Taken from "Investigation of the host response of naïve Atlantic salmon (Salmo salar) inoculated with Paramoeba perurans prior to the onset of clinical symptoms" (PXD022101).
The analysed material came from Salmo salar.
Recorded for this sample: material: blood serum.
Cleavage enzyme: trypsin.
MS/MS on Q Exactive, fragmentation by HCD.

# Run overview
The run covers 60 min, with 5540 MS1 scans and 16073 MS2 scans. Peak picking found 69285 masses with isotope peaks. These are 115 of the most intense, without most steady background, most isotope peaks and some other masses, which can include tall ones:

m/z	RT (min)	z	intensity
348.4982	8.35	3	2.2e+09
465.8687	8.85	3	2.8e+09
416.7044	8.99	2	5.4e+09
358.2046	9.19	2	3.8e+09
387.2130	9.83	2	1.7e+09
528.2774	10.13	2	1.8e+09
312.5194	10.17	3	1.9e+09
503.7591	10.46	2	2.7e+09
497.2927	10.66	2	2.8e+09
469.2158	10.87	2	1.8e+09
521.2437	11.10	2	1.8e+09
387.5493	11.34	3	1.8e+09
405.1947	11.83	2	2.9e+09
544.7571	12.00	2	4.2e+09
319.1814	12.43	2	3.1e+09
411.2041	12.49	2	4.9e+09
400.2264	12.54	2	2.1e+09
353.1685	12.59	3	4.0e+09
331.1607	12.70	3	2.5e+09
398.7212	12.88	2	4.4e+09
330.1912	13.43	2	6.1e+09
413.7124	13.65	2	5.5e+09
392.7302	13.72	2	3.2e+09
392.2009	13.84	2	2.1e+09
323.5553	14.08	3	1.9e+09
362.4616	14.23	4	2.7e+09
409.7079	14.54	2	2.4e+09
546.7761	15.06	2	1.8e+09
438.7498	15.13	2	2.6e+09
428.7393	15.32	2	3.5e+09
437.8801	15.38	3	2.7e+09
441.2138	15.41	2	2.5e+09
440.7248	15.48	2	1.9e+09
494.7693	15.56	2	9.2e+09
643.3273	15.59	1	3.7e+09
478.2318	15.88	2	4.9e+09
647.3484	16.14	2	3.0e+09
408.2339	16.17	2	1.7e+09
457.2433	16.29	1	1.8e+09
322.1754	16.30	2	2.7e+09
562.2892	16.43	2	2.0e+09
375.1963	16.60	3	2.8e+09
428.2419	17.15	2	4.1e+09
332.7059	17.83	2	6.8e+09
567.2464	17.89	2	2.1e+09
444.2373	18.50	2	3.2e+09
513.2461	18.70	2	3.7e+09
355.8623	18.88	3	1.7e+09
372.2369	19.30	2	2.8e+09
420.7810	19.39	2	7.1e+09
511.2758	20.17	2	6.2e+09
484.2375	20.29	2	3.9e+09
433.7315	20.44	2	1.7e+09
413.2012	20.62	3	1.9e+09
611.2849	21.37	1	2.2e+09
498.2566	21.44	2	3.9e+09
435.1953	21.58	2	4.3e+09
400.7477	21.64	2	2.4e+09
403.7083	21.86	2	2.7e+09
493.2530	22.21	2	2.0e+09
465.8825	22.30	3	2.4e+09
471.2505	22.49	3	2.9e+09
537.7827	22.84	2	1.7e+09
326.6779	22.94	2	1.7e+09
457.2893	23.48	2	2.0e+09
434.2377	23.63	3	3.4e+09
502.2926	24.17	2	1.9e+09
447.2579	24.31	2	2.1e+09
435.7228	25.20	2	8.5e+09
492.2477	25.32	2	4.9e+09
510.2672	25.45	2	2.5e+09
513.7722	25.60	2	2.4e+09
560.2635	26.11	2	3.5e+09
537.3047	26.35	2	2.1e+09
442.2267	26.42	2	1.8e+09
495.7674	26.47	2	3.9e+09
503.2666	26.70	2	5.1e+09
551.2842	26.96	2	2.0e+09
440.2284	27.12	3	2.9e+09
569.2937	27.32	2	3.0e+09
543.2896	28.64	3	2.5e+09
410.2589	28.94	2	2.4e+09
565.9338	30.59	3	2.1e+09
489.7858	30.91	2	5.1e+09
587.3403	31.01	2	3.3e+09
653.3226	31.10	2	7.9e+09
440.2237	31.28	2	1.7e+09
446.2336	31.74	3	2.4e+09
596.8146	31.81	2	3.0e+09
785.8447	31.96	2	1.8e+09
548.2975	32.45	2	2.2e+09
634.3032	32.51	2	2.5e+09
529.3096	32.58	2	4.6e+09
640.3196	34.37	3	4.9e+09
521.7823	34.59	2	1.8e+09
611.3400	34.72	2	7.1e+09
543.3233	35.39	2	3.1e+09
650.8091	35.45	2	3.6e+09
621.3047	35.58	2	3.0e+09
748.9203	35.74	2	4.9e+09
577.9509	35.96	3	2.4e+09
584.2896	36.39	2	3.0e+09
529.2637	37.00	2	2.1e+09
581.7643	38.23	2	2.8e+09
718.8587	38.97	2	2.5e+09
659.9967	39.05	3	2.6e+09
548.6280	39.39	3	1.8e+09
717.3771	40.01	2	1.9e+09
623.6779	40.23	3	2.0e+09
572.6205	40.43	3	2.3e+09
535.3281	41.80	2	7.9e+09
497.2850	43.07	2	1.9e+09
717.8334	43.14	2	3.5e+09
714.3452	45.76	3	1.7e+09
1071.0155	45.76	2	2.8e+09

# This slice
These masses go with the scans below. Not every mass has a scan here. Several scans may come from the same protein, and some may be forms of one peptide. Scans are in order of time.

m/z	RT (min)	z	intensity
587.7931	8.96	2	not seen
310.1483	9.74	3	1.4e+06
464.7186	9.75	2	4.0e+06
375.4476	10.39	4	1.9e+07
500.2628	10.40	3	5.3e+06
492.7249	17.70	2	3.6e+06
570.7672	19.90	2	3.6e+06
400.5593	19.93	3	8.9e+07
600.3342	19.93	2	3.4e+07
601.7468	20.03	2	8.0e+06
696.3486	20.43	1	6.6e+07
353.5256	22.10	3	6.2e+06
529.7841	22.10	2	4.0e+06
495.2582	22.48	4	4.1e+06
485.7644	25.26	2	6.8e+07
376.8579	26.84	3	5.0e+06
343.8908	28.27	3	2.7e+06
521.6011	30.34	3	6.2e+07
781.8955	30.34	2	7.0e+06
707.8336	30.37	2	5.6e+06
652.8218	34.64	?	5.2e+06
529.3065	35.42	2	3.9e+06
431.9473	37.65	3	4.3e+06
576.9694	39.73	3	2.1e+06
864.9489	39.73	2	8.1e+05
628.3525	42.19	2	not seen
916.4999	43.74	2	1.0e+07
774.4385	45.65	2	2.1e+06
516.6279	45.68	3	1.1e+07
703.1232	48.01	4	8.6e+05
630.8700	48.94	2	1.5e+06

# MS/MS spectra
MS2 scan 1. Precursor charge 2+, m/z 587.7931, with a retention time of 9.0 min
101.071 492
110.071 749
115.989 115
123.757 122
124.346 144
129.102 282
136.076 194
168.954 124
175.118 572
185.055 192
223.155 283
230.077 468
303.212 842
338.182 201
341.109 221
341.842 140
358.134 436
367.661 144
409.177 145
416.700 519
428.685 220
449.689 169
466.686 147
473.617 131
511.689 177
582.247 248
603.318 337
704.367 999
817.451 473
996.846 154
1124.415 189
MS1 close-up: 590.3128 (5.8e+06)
Best hit: DNQITANDKR - 99%
From: ferroxidase (f5, A0A1S3NXF1)
Assigned peaks:
- y1, 175.118
- y2, 303.212
- y5, 603.318
- y6, 704.367
- y7, 817.451
- b2, 230.077
- b3, 358.134
- b3-NH3, 341.109
- Imm-Q, 101.071

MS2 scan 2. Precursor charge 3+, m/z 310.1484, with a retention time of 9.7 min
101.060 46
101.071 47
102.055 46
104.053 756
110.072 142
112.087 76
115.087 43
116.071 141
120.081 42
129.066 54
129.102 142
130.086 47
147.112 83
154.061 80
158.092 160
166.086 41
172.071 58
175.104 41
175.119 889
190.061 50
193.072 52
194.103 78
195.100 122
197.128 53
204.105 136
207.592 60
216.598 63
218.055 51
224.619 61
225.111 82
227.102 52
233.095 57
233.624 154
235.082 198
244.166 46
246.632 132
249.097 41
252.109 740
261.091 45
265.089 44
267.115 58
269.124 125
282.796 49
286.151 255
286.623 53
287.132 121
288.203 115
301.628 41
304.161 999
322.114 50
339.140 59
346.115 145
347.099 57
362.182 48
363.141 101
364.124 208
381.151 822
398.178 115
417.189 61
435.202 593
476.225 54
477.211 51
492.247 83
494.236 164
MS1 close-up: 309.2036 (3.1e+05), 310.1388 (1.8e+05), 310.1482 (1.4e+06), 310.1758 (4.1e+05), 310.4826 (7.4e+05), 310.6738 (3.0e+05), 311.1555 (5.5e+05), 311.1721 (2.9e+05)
Best hit: NHEIMER - 95%
From: ferroxidase (f5, A0A1S3NXF1)
Assigned peaks:
- y1, 175.119
- y2, 304.161
- y3, 435.202
- b2, 252.109
- b3, 381.151
- b4, 494.236
- y1-NH3, 158.092
- y2-H2O, 286.151
- y2-NH3, 287.132
- y3-H2O, 417.189
- b2-NH3, 235.082
- b3-H2O, 363.141
- b3-NH3, 364.124
- b4-H2O, 476.225
- b4-NH3, 477.211
- internal-ME-CO, 233.095
- internal-ME, 261.091
- Imm-E, 102.055
- Imm-M, 104.053
- Imm-H, 110.072
- Imm-R-NH3, 112.087

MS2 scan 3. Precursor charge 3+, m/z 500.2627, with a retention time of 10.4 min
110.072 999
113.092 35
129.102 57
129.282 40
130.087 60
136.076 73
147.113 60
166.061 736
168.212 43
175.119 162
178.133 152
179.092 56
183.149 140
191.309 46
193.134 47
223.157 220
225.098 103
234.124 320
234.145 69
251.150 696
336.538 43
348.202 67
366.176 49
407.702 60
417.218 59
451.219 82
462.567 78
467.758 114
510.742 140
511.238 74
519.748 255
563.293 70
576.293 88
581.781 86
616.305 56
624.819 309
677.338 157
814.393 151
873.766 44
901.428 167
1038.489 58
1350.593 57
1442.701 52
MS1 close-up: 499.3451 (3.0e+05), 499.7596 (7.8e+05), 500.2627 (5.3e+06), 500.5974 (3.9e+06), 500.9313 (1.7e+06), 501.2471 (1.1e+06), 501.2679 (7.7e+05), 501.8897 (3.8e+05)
Best hit: IHPLHSHNSAMVR - 99%
From: ferroxidase (f5, A0A1S3NXF1)
Assigned peaks:
- y1, 175.119
- y5, 563.293
- y6, 677.338
- y7, 814.393
- y7 2+, 407.702
- y8, 901.428
- y8 2+, 451.219
- y9, 1038.489
- y9 2+, 519.748
- y10 2+, 576.293
- y11 2+, 624.819
- y12 3+, 462.567
- b2, 251.150
- b3, 348.202
- y9-H2O 2+, 510.742
- y9-NH3 2+, 511.238
- y11-NH3 2+, 616.305
- a2, 223.157
- internal-HS, 225.098
- Imm-H, 110.072

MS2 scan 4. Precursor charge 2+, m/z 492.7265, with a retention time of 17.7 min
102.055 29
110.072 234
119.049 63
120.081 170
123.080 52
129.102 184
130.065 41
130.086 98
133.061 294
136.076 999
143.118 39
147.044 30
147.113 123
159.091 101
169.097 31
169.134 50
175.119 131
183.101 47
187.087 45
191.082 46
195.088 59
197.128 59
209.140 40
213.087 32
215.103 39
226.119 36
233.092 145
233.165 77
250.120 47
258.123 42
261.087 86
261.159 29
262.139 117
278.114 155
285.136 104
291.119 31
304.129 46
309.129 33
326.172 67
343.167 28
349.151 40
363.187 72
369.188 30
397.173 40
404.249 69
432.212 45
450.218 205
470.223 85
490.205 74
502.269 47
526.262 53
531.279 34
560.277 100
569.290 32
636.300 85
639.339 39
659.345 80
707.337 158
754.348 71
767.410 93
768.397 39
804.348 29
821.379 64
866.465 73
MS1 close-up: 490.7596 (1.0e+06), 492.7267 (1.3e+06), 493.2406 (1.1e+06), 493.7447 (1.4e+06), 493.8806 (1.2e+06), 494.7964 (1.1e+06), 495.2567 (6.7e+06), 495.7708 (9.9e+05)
Best hit: YNAWSTDK - 99%
From: ferroxidase (f5, A0A1S3NXF1)
Assigned peaks:
- y1, 147.113
- y2, 262.139
- y3, 363.187
- y4, 450.218
- y5, 636.300
- y6, 707.337
- y7, 821.379
- b2, 278.114
- b3, 349.151
- y1-H2O, 129.102
- y1-NH3, 130.086
- y4-H2O, 432.212
- y7-NH3, 804.348
- b2-NH3, 261.087
- a2, 250.120
- internal-AW, 258.123
- Imm-Y, 136.076
- Imm-W, 159.091

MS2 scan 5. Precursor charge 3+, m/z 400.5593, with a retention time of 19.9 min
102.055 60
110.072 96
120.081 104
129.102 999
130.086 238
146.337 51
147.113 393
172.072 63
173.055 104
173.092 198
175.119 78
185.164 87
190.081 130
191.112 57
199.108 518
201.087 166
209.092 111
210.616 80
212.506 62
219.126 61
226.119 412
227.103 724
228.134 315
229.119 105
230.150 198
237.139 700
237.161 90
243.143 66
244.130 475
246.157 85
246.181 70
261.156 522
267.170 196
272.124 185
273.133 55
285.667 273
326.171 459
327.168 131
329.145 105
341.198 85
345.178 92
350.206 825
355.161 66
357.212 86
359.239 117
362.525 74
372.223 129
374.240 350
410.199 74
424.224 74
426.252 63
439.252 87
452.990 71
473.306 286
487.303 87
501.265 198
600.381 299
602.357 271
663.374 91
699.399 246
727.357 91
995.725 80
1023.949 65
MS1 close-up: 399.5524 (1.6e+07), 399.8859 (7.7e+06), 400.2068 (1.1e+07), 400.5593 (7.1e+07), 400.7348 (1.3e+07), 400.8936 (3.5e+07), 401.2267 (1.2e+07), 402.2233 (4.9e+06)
Best hit: TKDGVPEVLNK - 99%
From: a variant or close relative of Lipocalin (LOC106590529, A0A1S3QB59)
Assigned peaks:
- y1, 147.113
- y2, 261.156
- y3, 374.240
- y4, 473.306
- y4 2+, 237.161
- y5, 602.357
- y6, 699.399
- y6 2+, 350.206
- b2, 230.150
- b3, 345.178
- b3 2+, 173.092
- b5, 501.265
- b7, 727.357
- y1-H2O, 129.102
- y1-NH3, 130.086
- y2-H2O, 243.143
- y2-NH3, 244.130
- y3-NH3, 357.212
- y6-H2O 2+, 341.198
- b3-H2O, 327.168
- internal-DGV, 272.124
- internal-VPE, 326.171
- internal-PEVL, 439.252
- Imm-E, 102.055

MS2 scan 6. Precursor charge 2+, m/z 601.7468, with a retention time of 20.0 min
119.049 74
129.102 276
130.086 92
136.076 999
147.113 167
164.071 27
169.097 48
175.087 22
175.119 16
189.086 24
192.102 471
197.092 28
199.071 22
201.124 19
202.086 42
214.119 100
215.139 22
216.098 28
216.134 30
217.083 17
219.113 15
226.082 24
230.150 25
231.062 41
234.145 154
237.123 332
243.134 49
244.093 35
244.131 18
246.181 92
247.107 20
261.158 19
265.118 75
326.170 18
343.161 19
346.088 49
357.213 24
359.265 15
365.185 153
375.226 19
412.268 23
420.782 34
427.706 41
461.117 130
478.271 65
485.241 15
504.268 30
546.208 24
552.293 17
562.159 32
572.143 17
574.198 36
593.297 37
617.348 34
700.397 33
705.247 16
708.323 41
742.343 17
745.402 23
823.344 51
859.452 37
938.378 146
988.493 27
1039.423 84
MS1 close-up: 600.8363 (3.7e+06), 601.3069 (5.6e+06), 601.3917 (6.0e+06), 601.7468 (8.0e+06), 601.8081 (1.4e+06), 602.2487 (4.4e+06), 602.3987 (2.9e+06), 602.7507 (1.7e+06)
Best hit: YTDDDDIMSK - 99%
From: ferroxidase (f5, A0A1S3NXF1)
Assigned peaks:
- y1, 147.113
- y2, 234.145
- y3, 365.185
- y4, 478.271
- y5, 593.297
- y6, 708.323
- y7, 823.344
- y8, 938.378
- y9, 1039.423
- b2, 265.118
- y1-H2O, 129.102
- y1-NH3, 130.086
- y2-H2O, 216.134
- b2-H2O, 247.107
- a2, 237.123
- internal-TD-CO, 189.086
- internal-TD-H2O, 199.071
- internal-TD, 217.083
- internal-DD, 231.062
- internal-DDD, 346.088
- internal-DDDD, 461.117
- Imm-Y, 136.076
Likely also present: VNENQLEEVK (2+), giving b2 214.119, y2 246.181, b3 343.161, y3 375.226, y4 504.268, y5 617.348, y7 859.452, y8 988.493

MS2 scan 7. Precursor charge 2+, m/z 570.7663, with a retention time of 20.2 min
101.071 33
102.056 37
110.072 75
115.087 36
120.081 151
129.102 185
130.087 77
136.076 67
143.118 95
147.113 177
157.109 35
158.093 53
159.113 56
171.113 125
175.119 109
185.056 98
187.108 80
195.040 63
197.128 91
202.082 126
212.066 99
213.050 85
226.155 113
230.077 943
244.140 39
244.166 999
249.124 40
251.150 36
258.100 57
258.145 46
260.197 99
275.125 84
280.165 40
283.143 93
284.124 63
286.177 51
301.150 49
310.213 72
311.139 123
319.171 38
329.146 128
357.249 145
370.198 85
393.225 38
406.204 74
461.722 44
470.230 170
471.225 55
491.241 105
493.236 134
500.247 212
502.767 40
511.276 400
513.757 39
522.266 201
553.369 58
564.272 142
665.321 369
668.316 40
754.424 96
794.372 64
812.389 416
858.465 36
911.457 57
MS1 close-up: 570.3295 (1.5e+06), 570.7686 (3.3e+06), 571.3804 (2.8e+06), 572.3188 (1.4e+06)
Best hit: DNVFTASSGSR - 99%
From: Collagen alpha-3(VI) chain isoform X1 (LOC106586061, A0ABM3DYG7)
Assigned peaks:
- y1, 175.119
- y3, 319.171
- y4, 406.204
- y5, 493.236
- y6, 564.272
- y7, 665.321
- y8, 812.389
- y9, 911.457
- b2, 230.077
- b3, 329.146
- y1-H2O, 157.109
- y1-NH3, 158.093
- y2-H2O, 244.140
- y8-H2O, 794.372
- b2-H2O, 212.066
- b2-NH3, 213.050
- b3-H2O, 311.139
- a2, 202.082
- a3, 301.150
- Imm-F, 120.081

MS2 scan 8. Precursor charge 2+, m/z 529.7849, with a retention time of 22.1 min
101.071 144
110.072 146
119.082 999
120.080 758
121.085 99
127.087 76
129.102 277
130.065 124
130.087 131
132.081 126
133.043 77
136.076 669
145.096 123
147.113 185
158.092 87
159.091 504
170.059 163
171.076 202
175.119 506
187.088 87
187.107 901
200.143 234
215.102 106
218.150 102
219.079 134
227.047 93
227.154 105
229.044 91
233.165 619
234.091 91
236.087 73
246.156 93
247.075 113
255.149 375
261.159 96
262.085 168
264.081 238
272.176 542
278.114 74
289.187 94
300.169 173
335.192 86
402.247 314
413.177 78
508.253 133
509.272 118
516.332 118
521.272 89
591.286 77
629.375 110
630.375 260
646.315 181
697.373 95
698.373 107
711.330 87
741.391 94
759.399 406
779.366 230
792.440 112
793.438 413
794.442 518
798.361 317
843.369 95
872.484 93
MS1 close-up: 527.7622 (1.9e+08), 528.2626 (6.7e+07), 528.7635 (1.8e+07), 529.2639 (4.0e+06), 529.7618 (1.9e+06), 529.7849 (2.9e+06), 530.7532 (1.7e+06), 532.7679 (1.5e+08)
Best hit: WLLSSHTSK - 99%
From: ferroxidase (f5, A0A1S3NXF1)
Assigned peaks:
- y1, 147.113
- y3, 335.192
- y6, 646.315
- y7, 759.399
- y8, 872.484
- b2, 300.169
- y1-H2O, 129.102
- y1-NH3, 130.087
- y7-H2O, 741.391
- a2, 272.176
- parent-NH3 2+, 521.272
- Imm-H, 110.072
- Imm-W, 159.091

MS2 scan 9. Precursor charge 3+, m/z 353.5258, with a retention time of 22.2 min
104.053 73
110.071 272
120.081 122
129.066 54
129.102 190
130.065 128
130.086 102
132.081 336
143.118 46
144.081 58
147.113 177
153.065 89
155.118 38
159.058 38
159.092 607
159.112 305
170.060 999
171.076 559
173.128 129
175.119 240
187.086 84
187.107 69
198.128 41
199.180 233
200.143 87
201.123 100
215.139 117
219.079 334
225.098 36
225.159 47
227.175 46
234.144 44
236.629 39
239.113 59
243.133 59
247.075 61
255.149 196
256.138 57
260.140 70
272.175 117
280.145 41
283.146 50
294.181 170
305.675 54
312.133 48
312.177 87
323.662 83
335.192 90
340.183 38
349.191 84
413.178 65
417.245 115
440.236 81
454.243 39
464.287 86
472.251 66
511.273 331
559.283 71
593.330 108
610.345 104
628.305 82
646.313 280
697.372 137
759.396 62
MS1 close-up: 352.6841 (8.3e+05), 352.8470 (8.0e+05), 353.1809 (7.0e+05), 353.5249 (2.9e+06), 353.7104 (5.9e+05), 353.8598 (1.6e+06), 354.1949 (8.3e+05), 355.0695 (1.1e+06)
Same neutral mass as scan 8, in a different charge state and at about the same time. Recurring here: scan 8's y1, y3, y6 and y7.
Best hit: WLLSSHTSK - 99%
From: ferroxidase (f5, A0A1S3NXF1)
Assigned peaks:
- y1, 147.113
- y2, 234.144
- y3, 335.192
- y4, 472.251
- y4 2+, 236.629
- y5, 559.283
- y5 2+, 280.145
- y6, 646.313
- y6 2+, 323.662
- y7, 759.396
- y1-H2O, 129.102
- y1-NH3, 130.086
- y4-H2O, 454.243
- y6-H2O, 628.305
- a2, 272.175
- internal-SSHT, 413.178
- Imm-H, 110.071
- Imm-W, 159.092
Likely also present: DMLSVAQHR (3+), giving y1 175.119, b2 247.075, y2 312.177, y3 440.236, y4 511.273, y5 610.345, y6 697.372

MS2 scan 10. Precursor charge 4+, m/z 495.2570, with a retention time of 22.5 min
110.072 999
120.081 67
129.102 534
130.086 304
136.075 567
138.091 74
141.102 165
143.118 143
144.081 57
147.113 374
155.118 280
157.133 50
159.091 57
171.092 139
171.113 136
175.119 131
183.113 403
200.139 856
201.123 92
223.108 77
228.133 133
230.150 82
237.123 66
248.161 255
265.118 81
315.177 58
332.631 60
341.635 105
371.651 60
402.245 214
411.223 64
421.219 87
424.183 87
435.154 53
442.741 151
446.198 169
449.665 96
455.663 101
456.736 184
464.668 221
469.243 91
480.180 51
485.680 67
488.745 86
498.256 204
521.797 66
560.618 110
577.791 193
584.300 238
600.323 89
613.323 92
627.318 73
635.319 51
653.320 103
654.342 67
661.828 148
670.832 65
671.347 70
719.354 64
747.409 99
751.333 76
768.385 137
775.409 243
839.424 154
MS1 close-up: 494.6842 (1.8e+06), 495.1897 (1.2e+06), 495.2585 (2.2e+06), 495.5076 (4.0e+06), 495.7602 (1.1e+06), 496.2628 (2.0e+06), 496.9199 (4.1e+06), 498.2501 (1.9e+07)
Best hit: NLASRPYSLHANGVSYTK - 99%
From: ferroxidase (f5, A0A1S3NXF1)
Assigned peaks:
- y1, 147.113
- y2, 248.161
- y3, 411.223
- y4, 498.256
- y6, 654.342
- y7, 768.385
- y8, 839.424
- y9 2+, 488.745
- y15 3+, 560.618
- y16 3+, 584.300
- b2, 228.133
- y1-H2O, 129.102
- y1-NH3, 130.086
- y2-H2O, 230.150
- y12-NH3 2+, 661.828
- a2, 200.139
- internal-SL-H2O, 183.113
- internal-SL, 201.123
- internal-YT-CO, 237.123
- internal-YT, 265.118
- internal-ASR, 315.177
- Imm-H, 110.072
- Imm-Y, 136.075

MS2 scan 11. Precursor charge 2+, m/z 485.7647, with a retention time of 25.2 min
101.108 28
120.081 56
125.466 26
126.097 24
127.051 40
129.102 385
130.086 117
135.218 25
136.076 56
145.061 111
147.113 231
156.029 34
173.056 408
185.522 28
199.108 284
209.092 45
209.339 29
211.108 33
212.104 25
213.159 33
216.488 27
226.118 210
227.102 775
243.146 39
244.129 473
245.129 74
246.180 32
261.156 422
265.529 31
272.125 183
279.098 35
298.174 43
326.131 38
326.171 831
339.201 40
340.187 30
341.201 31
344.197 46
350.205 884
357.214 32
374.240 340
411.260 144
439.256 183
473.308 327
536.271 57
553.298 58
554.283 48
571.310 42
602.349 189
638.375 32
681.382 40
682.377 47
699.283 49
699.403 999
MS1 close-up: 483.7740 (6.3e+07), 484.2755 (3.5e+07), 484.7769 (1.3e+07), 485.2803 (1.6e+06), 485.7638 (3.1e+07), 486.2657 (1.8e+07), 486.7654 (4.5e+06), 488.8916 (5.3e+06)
Relative to scan 5, this peptide measures about 229.14 Da lighter. The peaks in common include scan 5's y1, y2, y3, y4, y5, y6 and y6 2+. Moved by the same mass: scan 5's b5 to 272.125 (b3 here).
Best hit: DGVPEVLNK - 99%
From: a variant or close relative of Lipocalin (LOC106590529, A0A1S3QB59)
Assigned peaks:
- y1, 147.113
- y2, 261.156
- y3, 374.240
- y4, 473.308
- y5, 602.349
- y6, 699.403
- y6 2+, 350.205
- b2, 173.056
- b3, 272.125
- y1-H2O, 129.102
- y1-NH3, 130.086
- y2-H2O, 243.146
- y3-NH3, 357.214
- y6-NH3, 682.377
- y6-H2O 2+, 341.201
- a2, 145.061
- a3, 244.129
- internal-PE-CO, 199.108
- internal-PE-H2O, 209.092
- internal-VL, 213.159
- internal-PE, 227.102
- internal-VPE, 326.171
- internal-PEVL, 439.256
- internal-PEVLN, 553.298
- Imm-K, 101.108

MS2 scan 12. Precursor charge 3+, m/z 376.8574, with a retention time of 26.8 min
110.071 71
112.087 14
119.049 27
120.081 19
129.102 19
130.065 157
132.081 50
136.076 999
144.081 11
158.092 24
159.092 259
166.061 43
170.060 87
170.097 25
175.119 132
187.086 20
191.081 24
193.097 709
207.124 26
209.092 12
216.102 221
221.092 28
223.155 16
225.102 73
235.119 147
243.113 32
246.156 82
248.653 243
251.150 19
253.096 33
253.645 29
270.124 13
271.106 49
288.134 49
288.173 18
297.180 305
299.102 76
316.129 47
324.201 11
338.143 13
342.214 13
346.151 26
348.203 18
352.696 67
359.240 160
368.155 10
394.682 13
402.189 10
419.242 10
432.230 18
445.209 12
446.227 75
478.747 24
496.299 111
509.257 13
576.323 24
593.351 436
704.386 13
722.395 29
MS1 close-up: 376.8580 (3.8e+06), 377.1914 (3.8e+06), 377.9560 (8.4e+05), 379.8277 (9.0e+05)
Best hit: GYWEPHLAR - 99%
From: ferroxidase (f5, A0A1S3NXF1)
Assigned peaks:
- y1, 175.119
- y2, 246.156
- y3, 359.240
- y4, 496.299
- y4 2+, 248.653
- y5, 593.351
- y5 2+, 297.180
- y6, 722.395
- b2, 221.092
- y1-NH3, 158.092
- y3-NH3, 342.214
- y5-NH3, 576.323
- y6-H2O, 704.386
- y6-H2O 2+, 352.696
- y7-NH3 2+, 446.227
- a2, 193.097
- internal-PH-CO, 207.124
- internal-HL-CO, 223.155
- internal-PH, 235.119
- internal-HL, 251.150
- internal-WE-CO, 288.134
- internal-WE, 316.129
- internal-PHL, 348.203
- internal-PHLA, 419.242
- Imm-H, 110.071
- Imm-R-NH3, 112.087
- Imm-Y, 136.076
- Imm-W, 159.092

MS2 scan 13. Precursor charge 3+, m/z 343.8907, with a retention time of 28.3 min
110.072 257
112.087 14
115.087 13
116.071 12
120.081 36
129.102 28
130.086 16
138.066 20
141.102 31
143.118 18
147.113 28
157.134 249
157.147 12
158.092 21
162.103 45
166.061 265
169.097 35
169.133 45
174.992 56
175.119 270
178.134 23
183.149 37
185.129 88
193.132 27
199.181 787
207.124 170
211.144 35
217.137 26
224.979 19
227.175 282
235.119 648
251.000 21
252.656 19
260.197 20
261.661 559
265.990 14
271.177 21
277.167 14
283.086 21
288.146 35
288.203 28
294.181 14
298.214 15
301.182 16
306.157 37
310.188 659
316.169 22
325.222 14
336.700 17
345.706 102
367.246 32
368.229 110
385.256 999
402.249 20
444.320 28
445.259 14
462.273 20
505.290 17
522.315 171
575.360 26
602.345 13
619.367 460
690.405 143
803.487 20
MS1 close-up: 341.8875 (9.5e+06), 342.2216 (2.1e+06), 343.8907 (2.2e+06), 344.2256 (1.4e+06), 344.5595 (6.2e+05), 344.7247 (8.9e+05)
Best hit: LLLAPHPLR - 99%
From: Apolipoprotein A-IV-like (LOC123729203, A0ABM3DKQ8)
Assigned peaks:
- y1, 175.119
- y2, 288.203
- y3, 385.256
- y3 2+, 193.132
- y4, 522.315
- y4 2+, 261.661
- y5, 619.367
- y5 2+, 310.188
- y6, 690.405
- y6 2+, 345.706
- y7, 803.487
- y7 2+, 402.249
- b2, 227.175
- y1-NH3, 158.092
- y2-NH3, 271.177
- y3-H2O, 367.246
- y3-NH3, 368.229
- y4-NH3, 505.290
- y5-NH3, 602.345
- a2, 199.181
- internal-AP-CO, 141.102
- internal-LA-CO, 157.134
- internal-AP, 169.097
- internal-PL-CO, 183.149
- internal-LA, 185.129
- internal-PH-CO, 207.124
- internal-PL, 211.144
- internal-PH, 235.119
- internal-LLA, 298.214
- internal-APH, 306.157
- internal-PHPL, 445.259
- Imm-H, 110.072
- Imm-R-NH3, 112.087

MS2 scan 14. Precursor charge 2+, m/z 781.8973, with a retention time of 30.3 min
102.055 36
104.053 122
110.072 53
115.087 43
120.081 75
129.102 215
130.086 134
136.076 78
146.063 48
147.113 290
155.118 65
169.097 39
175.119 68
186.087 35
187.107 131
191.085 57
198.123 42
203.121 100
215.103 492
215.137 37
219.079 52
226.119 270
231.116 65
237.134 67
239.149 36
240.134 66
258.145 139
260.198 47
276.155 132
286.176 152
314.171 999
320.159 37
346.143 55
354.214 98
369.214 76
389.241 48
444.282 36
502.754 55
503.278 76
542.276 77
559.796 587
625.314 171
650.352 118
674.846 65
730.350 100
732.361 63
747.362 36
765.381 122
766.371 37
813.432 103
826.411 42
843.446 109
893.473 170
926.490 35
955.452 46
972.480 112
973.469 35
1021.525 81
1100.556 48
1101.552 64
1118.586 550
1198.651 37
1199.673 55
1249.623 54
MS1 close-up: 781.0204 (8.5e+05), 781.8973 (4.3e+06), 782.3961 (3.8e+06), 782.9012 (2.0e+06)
Best hit: VDVMPQKDFNLEK - 99%
From: Lipocalin (LOC106590529, A0A1S3QB59)
Assigned peaks:
- y1, 147.113
- y2, 276.155
- y3, 389.241
- y4, 503.278
- y5, 650.352
- y6, 765.381
- y7, 893.473
- y8, 1021.525
- y9, 1118.586
- y9 2+, 559.796
- y10, 1249.623
- y10 2+, 625.314
- y11 2+, 674.846
- y12 2+, 732.361
- b2, 215.103
- b3, 314.171
- y1-H2O, 129.102
- y1-NH3, 130.086
- y2-H2O, 258.145
- y6-H2O, 747.362
- y8-NH3 2+, 502.754
- y9-NH3, 1101.552
- a2, 187.107
- a3, 286.176
- internal-PQ-CO, 198.123
- internal-VM-CO, 203.121
- internal-PQ, 226.119
- internal-VM, 231.116
- internal-DVM, 346.143
- internal-PQK, 354.214
- internal-PQKDFN, 730.350
- Imm-E, 102.055
- Imm-M, 104.053
- Imm-F, 120.081

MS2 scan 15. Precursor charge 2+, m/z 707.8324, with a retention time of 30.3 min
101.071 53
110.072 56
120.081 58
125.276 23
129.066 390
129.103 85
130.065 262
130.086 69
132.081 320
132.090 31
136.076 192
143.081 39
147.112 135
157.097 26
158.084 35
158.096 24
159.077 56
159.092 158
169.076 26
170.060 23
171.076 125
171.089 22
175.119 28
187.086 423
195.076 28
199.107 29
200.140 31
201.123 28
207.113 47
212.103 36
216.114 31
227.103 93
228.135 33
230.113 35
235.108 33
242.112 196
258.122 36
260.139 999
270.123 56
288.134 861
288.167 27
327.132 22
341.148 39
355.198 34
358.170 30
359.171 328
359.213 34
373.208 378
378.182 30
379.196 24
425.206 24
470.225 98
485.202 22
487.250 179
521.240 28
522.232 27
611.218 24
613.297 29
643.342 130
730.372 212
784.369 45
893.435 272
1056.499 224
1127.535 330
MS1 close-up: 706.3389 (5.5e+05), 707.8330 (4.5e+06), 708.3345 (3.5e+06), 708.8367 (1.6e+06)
Best hit: TWAYYSGVNPEK - 99%
From: ferroxidase (f5, A0A1S3NXF1)
Assigned peaks:
- y1, 147.112
- y3, 373.208
- y4, 487.250
- y6, 643.342
- y7, 730.372
- y8, 893.435
- y9, 1056.499
- y10, 1127.535
- b2, 288.134
- b3, 359.171
- b4, 522.232
- y1-H2O, 129.103
- y1-NH3, 130.086
- y3-H2O, 355.198
- y4-NH3, 470.225
- b2-H2O, 270.123
- a2, 260.139
- internal-GV, 157.097
- internal-PE-CO, 199.107
- internal-AY-CO, 207.113
- internal-NP, 212.103
- internal-PE, 227.103
- internal-AY, 235.108
- internal-WA, 258.122
- internal-YY, 327.132
- internal-NPE, 341.148
- internal-SGVN, 358.170
- internal-AYYS, 485.202
- Imm-Y, 136.076
- Imm-W, 159.092

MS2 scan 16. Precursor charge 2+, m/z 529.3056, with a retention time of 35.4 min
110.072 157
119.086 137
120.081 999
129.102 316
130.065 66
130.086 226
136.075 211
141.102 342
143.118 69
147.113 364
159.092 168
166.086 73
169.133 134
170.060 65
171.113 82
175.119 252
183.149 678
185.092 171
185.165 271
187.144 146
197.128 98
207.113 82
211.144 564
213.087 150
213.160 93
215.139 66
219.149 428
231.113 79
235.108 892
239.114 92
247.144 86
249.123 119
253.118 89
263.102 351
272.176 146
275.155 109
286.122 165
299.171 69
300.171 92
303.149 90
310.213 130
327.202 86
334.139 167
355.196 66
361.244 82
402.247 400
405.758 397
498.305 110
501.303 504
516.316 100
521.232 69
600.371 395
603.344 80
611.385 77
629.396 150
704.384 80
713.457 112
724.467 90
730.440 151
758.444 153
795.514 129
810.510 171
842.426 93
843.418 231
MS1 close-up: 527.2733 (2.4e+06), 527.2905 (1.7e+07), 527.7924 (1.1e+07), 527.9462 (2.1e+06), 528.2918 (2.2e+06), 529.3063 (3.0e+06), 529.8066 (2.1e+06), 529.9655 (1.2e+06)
Best hit: DFALIHTIK - 99%
From: Lipocalin (LOC106590529, A0A1S3QB59)
Assigned peaks:
- y1, 147.113
- y3, 361.244
- y4, 498.305
- y5, 611.385
- y6, 724.467
- y7, 795.514
- b2, 263.102
- b3, 334.139
- y1-H2O, 129.102
- y1-NH3, 130.086
- a2, 235.108
- Imm-H, 110.072
- Imm-F, 120.081

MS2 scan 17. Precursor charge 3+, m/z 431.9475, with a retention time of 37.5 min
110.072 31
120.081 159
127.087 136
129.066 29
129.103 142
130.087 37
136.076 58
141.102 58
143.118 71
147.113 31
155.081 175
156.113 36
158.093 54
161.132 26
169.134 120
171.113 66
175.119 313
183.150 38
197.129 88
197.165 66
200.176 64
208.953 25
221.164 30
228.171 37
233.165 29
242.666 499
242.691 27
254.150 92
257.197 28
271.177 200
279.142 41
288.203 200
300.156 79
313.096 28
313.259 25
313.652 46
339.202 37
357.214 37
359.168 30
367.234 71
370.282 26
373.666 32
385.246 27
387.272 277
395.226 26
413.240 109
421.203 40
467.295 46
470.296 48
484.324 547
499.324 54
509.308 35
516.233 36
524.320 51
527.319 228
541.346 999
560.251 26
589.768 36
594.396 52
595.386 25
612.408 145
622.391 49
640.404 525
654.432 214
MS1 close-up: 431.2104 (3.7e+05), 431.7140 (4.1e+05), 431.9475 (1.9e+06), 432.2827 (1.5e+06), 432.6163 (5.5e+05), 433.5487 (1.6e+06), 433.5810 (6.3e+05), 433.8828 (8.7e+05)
Best hit: KVELGIIGPVIR - 99%
From: ferroxidase (f5, A0A1S3NXF1)
Assigned peaks:
- y1, 175.119
- y2, 288.203
- y3, 387.272
- y4, 484.324
- y4 2+, 242.666
- y5, 541.346
- y5 2+, 271.177
- y6, 654.432
- b2, 228.171
- b3, 357.214
- b4, 470.296
- b5, 527.319
- b6, 640.404
- y1-NH3, 158.093
- y4-NH3, 467.295
- y5-NH3, 524.320
- b3-H2O, 339.202
- b5-H2O, 509.308
- b6-H2O, 622.391
- a2, 200.176
- a5, 499.324
- a6, 612.408
- internal-GP-CO, 127.087
- internal-LG-CO, 143.118
- internal-GP, 155.081
- internal-PV-CO, 169.134
- internal-LG, 171.113
- internal-PV, 197.129
- internal-GPV, 254.150
- internal-ELG, 300.156
- internal-IGPV, 367.234
- internal-ELGI, 413.240

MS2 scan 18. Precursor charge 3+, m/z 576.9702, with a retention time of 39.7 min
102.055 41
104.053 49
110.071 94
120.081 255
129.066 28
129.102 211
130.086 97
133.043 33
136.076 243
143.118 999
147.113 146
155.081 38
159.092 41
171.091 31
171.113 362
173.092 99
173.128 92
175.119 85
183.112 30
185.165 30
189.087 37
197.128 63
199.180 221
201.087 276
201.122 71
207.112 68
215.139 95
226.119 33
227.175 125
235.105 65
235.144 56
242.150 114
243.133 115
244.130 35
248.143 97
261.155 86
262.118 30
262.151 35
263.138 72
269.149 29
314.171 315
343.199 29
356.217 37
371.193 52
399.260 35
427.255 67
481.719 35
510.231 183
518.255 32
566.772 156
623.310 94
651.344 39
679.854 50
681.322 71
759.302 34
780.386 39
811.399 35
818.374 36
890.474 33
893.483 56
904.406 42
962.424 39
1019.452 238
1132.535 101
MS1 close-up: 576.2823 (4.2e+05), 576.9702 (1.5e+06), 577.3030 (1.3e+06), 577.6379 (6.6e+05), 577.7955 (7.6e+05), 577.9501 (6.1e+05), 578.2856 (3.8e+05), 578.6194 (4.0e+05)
Best hit: GIAELLIGGSHYQENK - 99%
From: Collagen alpha-1(VI) chain (col6a1, A0ABM3EGZ3)
Assigned peaks:
- y1, 147.113
- y2, 261.155
- y4, 518.255
- y5, 681.322
- y6, 818.374
- y8, 962.424
- y8 2+, 481.719
- y9, 1019.452
- y9 2+, 510.231
- y10, 1132.535
- y10 2+, 566.772
- y11 2+, 623.310
- y12 2+, 679.854
- b2, 171.113
- b3, 242.150
- b4, 371.193
- y1-H2O, 129.102
- y1-NH3, 130.086
- y2-NH3, 244.130
- a2, 143.118
- a4, 343.199
- internal-AE-CO, 173.092
- internal-LL-CO, 199.180
- internal-AE, 201.087
- internal-EL-CO, 215.139
- internal-LL, 227.175
- internal-EL, 243.133
- internal-IAE, 314.171
- internal-ELL, 356.217
- internal-IAEL, 427.255
- Imm-E, 102.055
- Imm-H, 110.071
- Imm-Y, 136.076

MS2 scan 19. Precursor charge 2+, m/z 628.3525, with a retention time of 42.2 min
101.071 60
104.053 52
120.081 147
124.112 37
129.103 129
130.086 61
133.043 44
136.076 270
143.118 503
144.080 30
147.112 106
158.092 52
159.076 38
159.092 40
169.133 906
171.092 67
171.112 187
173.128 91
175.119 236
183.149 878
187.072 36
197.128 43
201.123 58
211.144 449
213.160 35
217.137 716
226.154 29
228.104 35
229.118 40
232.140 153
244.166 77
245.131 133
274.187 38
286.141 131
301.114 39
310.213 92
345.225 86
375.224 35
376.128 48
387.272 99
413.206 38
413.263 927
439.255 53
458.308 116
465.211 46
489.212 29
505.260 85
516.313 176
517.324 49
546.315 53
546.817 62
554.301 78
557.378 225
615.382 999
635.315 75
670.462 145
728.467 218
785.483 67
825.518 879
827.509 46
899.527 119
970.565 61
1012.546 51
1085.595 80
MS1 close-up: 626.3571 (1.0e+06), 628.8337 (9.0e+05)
Best hit: GIDANDIVLLGR - 99%
From: ferroxidase (f5, A0A1S3NXF1)
Assigned peaks:
- y1, 175.119
- y2, 232.140
- y3, 345.225
- y4, 458.308
- y5, 557.378
- y6, 670.462
- y7, 785.483
- y8, 899.527
- y9, 970.565
- y10, 1085.595
- b2, 171.112
- b3, 286.141
- y1-NH3, 158.092
- a2, 143.118

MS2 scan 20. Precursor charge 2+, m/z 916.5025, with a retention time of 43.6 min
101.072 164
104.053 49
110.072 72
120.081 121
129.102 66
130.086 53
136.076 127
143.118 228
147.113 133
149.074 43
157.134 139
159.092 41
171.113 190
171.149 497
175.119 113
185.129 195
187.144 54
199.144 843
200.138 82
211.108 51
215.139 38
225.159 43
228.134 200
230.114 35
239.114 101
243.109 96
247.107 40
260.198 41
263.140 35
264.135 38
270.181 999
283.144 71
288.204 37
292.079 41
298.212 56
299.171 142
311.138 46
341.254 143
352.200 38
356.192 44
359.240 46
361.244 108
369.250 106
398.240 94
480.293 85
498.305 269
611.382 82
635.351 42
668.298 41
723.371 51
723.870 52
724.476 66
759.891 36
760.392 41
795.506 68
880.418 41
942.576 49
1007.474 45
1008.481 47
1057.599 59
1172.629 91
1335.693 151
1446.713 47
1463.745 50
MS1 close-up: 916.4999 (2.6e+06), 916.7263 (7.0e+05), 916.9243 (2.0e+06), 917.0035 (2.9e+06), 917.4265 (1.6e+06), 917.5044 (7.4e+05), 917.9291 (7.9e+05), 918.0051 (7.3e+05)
Against scan 16, this peptide measures about 774.39 Da heavier. Recurring here: scan 16's y1, y3, y4, y5, y6 and y7.
Best hit: VVAVQYDDFALIHTIK - 99%
From: Lipocalin (LOC106590529, A0A1S3QB59)
Assigned peaks:
- y1, 147.113
- y2, 260.198
- y3, 361.244
- y4, 498.305
- y5, 611.382
- y6, 724.476
- y7, 795.506
- y8, 942.576
- y9, 1057.599
- y10, 1172.629
- y11, 1335.693
- y12, 1463.745
- b2, 199.144
- b3, 270.181
- b4, 369.250
- y1-H2O, 129.102
- y1-NH3, 130.086
- y4-H2O, 480.293
- y12-NH3, 1446.713
- y12-H2O 2+, 723.371
- y12-NH3 2+, 723.870
- a2, 171.149
- a4, 341.254
- internal-VA-CO, 143.118
- internal-AL-CO, 157.134
- internal-VA, 171.113
- internal-AL, 185.129
- internal-TI-CO, 187.144
- internal-VQ-CO, 200.138
- internal-TI, 215.139
- internal-VQ, 228.134
- internal-HT, 239.114
- internal-ALI, 298.212
- internal-AVQ, 299.171
- internal-IHT, 352.200
- internal-VAVQ, 398.240
- Imm-Q, 101.072
- Imm-H, 110.072
- Imm-F, 120.081
- Imm-Y, 136.076

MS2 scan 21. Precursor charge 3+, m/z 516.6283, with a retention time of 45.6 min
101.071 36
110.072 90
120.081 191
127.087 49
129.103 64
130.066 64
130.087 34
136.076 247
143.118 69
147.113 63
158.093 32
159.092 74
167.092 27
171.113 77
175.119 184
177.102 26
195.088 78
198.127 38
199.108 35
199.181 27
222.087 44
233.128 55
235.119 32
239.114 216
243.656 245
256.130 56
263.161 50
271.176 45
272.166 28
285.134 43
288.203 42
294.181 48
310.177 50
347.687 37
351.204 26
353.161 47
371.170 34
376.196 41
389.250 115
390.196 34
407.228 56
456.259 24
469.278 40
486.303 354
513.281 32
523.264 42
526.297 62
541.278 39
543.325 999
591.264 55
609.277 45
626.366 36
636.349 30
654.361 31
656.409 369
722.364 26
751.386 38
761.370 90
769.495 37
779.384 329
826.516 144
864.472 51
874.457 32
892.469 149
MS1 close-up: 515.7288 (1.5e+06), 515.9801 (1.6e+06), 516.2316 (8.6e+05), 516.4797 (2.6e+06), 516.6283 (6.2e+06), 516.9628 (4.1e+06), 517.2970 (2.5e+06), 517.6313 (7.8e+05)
Best hit: THPSWLGLLGPTIR - 99%
From: ferroxidase (f5, A0A1S3NXF1)
Assigned peaks:
- y1, 175.119
- y2, 288.203
- y3, 389.250
- y4, 486.303
- y4 2+, 243.656
- y5, 543.325
- y5 2+, 272.166
- y6, 656.409
- y7, 769.495
- y8, 826.516
- b2, 239.114
- b5, 609.277
- b6, 722.364
- b7, 779.384
- b7 2+, 390.196
- b8, 892.469
- y1-NH3, 158.093
- y2-NH3, 271.176
- y4-NH3, 469.278
- y5-NH3, 526.297
- y5-H2O 2+, 263.161
- b5-H2O, 591.264
- b7-H2O, 761.370
- b8-H2O, 874.457
- a7, 751.386
- a8, 864.472
- internal-LG-CO, 143.118
- internal-LG, 171.113
- internal-PT, 199.108
- internal-HP, 235.119
- internal-GPT, 256.130
- internal-PSW-H2O, 353.161
- internal-PSW, 371.170
- internal-PSWLG, 541.278
- internal-PSWLGL, 654.361
- Imm-H, 110.072
- Imm-W, 159.092

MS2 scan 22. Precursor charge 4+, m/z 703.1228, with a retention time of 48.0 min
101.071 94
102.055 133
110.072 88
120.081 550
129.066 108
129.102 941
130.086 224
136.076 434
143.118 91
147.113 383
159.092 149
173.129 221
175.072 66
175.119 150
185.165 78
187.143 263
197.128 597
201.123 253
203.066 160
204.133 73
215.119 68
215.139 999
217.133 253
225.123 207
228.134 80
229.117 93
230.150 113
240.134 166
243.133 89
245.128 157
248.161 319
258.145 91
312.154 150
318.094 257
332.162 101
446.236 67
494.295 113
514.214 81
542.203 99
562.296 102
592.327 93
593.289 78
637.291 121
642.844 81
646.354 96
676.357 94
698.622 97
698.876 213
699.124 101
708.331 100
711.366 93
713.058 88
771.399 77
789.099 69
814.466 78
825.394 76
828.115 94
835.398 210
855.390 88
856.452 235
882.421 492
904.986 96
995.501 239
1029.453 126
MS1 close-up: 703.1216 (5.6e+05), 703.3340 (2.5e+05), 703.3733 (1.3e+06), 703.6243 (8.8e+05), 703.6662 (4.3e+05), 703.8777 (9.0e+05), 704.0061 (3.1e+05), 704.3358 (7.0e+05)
Best hit: not identified

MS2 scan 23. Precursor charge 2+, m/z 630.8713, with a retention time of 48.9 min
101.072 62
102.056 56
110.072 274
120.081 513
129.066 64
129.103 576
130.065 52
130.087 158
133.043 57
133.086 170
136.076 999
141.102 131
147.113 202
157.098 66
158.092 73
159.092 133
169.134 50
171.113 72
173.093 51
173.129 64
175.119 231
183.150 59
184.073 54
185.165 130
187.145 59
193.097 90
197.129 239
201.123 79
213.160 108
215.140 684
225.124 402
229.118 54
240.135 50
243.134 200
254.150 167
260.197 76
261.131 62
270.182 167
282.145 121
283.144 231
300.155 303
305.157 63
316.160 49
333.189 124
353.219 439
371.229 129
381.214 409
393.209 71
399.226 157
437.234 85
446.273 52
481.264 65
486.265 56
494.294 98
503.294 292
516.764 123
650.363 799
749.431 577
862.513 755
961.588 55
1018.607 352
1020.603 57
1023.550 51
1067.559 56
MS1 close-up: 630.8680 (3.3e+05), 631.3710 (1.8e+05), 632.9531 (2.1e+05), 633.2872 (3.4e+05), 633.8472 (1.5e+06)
Best hit: ELGVLVFGIGTR - 99%
From: Collagen alpha-3(VI) chain isoform X1 (LOC106586061, A0ABM3DYG7)
Assigned peaks:
- y1, 175.119
- y3, 333.189
- y4, 446.273
- y5, 503.294
- y6, 650.363
- y7, 749.431
- y8, 862.513
- y9, 961.588
- y10, 1018.607
- b2, 243.134
- b3, 300.155
- b4, 399.226
- y1-NH3, 158.092
- y3-NH3, 316.160
- y5-NH3, 486.265
- b2-H2O, 225.124
- b3-H2O, 282.145
- b4-H2O, 381.214
- b5-H2O, 494.294
- a1, 102.056
- a2, 215.140
- a4, 371.229
- internal-GV-CO, 129.103
- internal-GV, 157.098
- internal-LG, 171.113
- internal-VL-CO, 185.165
- internal-VL, 213.160
- internal-LGV, 270.182
- Imm-F, 120.081

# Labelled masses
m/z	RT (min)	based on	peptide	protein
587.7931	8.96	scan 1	DNQITANDKR	ferroxidase (A0A1S3NXF1)
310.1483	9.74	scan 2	NHEIMER	ferroxidase (A0A1S3NXF1)
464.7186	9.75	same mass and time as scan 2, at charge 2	NHEIMER	ferroxidase (A0A1S3NXF1)
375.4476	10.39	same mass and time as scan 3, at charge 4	IHPLHSHNSAMVR	ferroxidase (A0A1S3NXF1)
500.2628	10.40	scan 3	IHPLHSHNSAMVR	ferroxidase (A0A1S3NXF1)
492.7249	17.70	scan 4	YNAWSTDK	ferroxidase (A0A1S3NXF1)
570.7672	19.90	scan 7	DNVFTASSGSR	Collagen alpha-3(VI) chain isoform X1 (A0ABM3DYG7)
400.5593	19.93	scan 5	TKDGVPEVLNK	a variant or close relative of Lipocalin (A0A1S3QB59)
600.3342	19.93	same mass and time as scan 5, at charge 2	TKDGVPEVLNK	a variant or close relative of Lipocalin (A0A1S3QB59)
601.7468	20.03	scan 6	YTDDDDIMSK	ferroxidase (A0A1S3NXF1)
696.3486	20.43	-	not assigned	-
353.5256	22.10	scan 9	WLLSSHTSK	ferroxidase (A0A1S3NXF1)
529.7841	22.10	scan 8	WLLSSHTSK	ferroxidase (A0A1S3NXF1)
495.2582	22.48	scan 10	NLASRPYSLHANGVSYTK	ferroxidase (A0A1S3NXF1)
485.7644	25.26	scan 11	DGVPEVLNK	a variant or close relative of Lipocalin (A0A1S3QB59)
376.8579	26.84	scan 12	GYWEPHLAR	ferroxidase (A0A1S3NXF1)
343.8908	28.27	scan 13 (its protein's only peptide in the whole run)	LLLAPHPLR	Apolipoprotein A-IV-like (A0ABM3DKQ8) (rests on one peptide)
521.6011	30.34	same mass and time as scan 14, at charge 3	VDVMPQKDFNLEK	Lipocalin (A0A1S3QB59)
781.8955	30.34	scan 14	VDVMPQKDFNLEK	Lipocalin (A0A1S3QB59)
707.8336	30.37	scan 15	TWAYYSGVNPEK	ferroxidase (A0A1S3NXF1)
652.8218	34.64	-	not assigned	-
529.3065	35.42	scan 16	DFALIHTIK	Lipocalin (A0A1S3QB59)
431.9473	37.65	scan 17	KVELGIIGPVIR	ferroxidase (A0A1S3NXF1)
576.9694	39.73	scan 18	GIAELLIGGSHYQENK	col6a1
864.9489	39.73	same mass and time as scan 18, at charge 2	GIAELLIGGSHYQENK	col6a1
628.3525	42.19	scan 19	GIDANDIVLLGR	ferroxidase (A0A1S3NXF1)
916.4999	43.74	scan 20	VVAVQYDDFALIHTIK	Lipocalin (A0A1S3QB59)
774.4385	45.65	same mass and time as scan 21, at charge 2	THPSWLGLLGPTIR	ferroxidase (A0A1S3NXF1)
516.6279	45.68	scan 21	THPSWLGLLGPTIR	ferroxidase (A0A1S3NXF1)
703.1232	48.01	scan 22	not assigned	-
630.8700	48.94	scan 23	ELGVLVFGIGTR	Collagen alpha-3(VI) chain isoform X1 (A0ABM3DYG7)

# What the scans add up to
- Scans 1, 2, 3, 4, 6, 8, 9, 10, 12, 15, 17, 19 and 21: 12 peptides of ferroxidase (f5, A0A1S3NXF1). These scans cover residues 115-128, 352-360, 460-471, 990-1001, 1485-1502, 1550-1561, 1607-1613, 1746-1764, 1771-1778, 1863-1875 and 1987-1996 of its 2044 residues.
- Scans 5, 11, 14, 16 and 20: 5 peptides of Lipocalin (LOC106590529, A0A1S3QB59) or of its close relatives.
- Scans 7 and 23: 2 peptides of Collagen alpha-3(VI) chain isoform X1 (LOC106586061, A0ABM3DYG7). These scans cover residues 271-281 and 510-521 of its 5490 residues.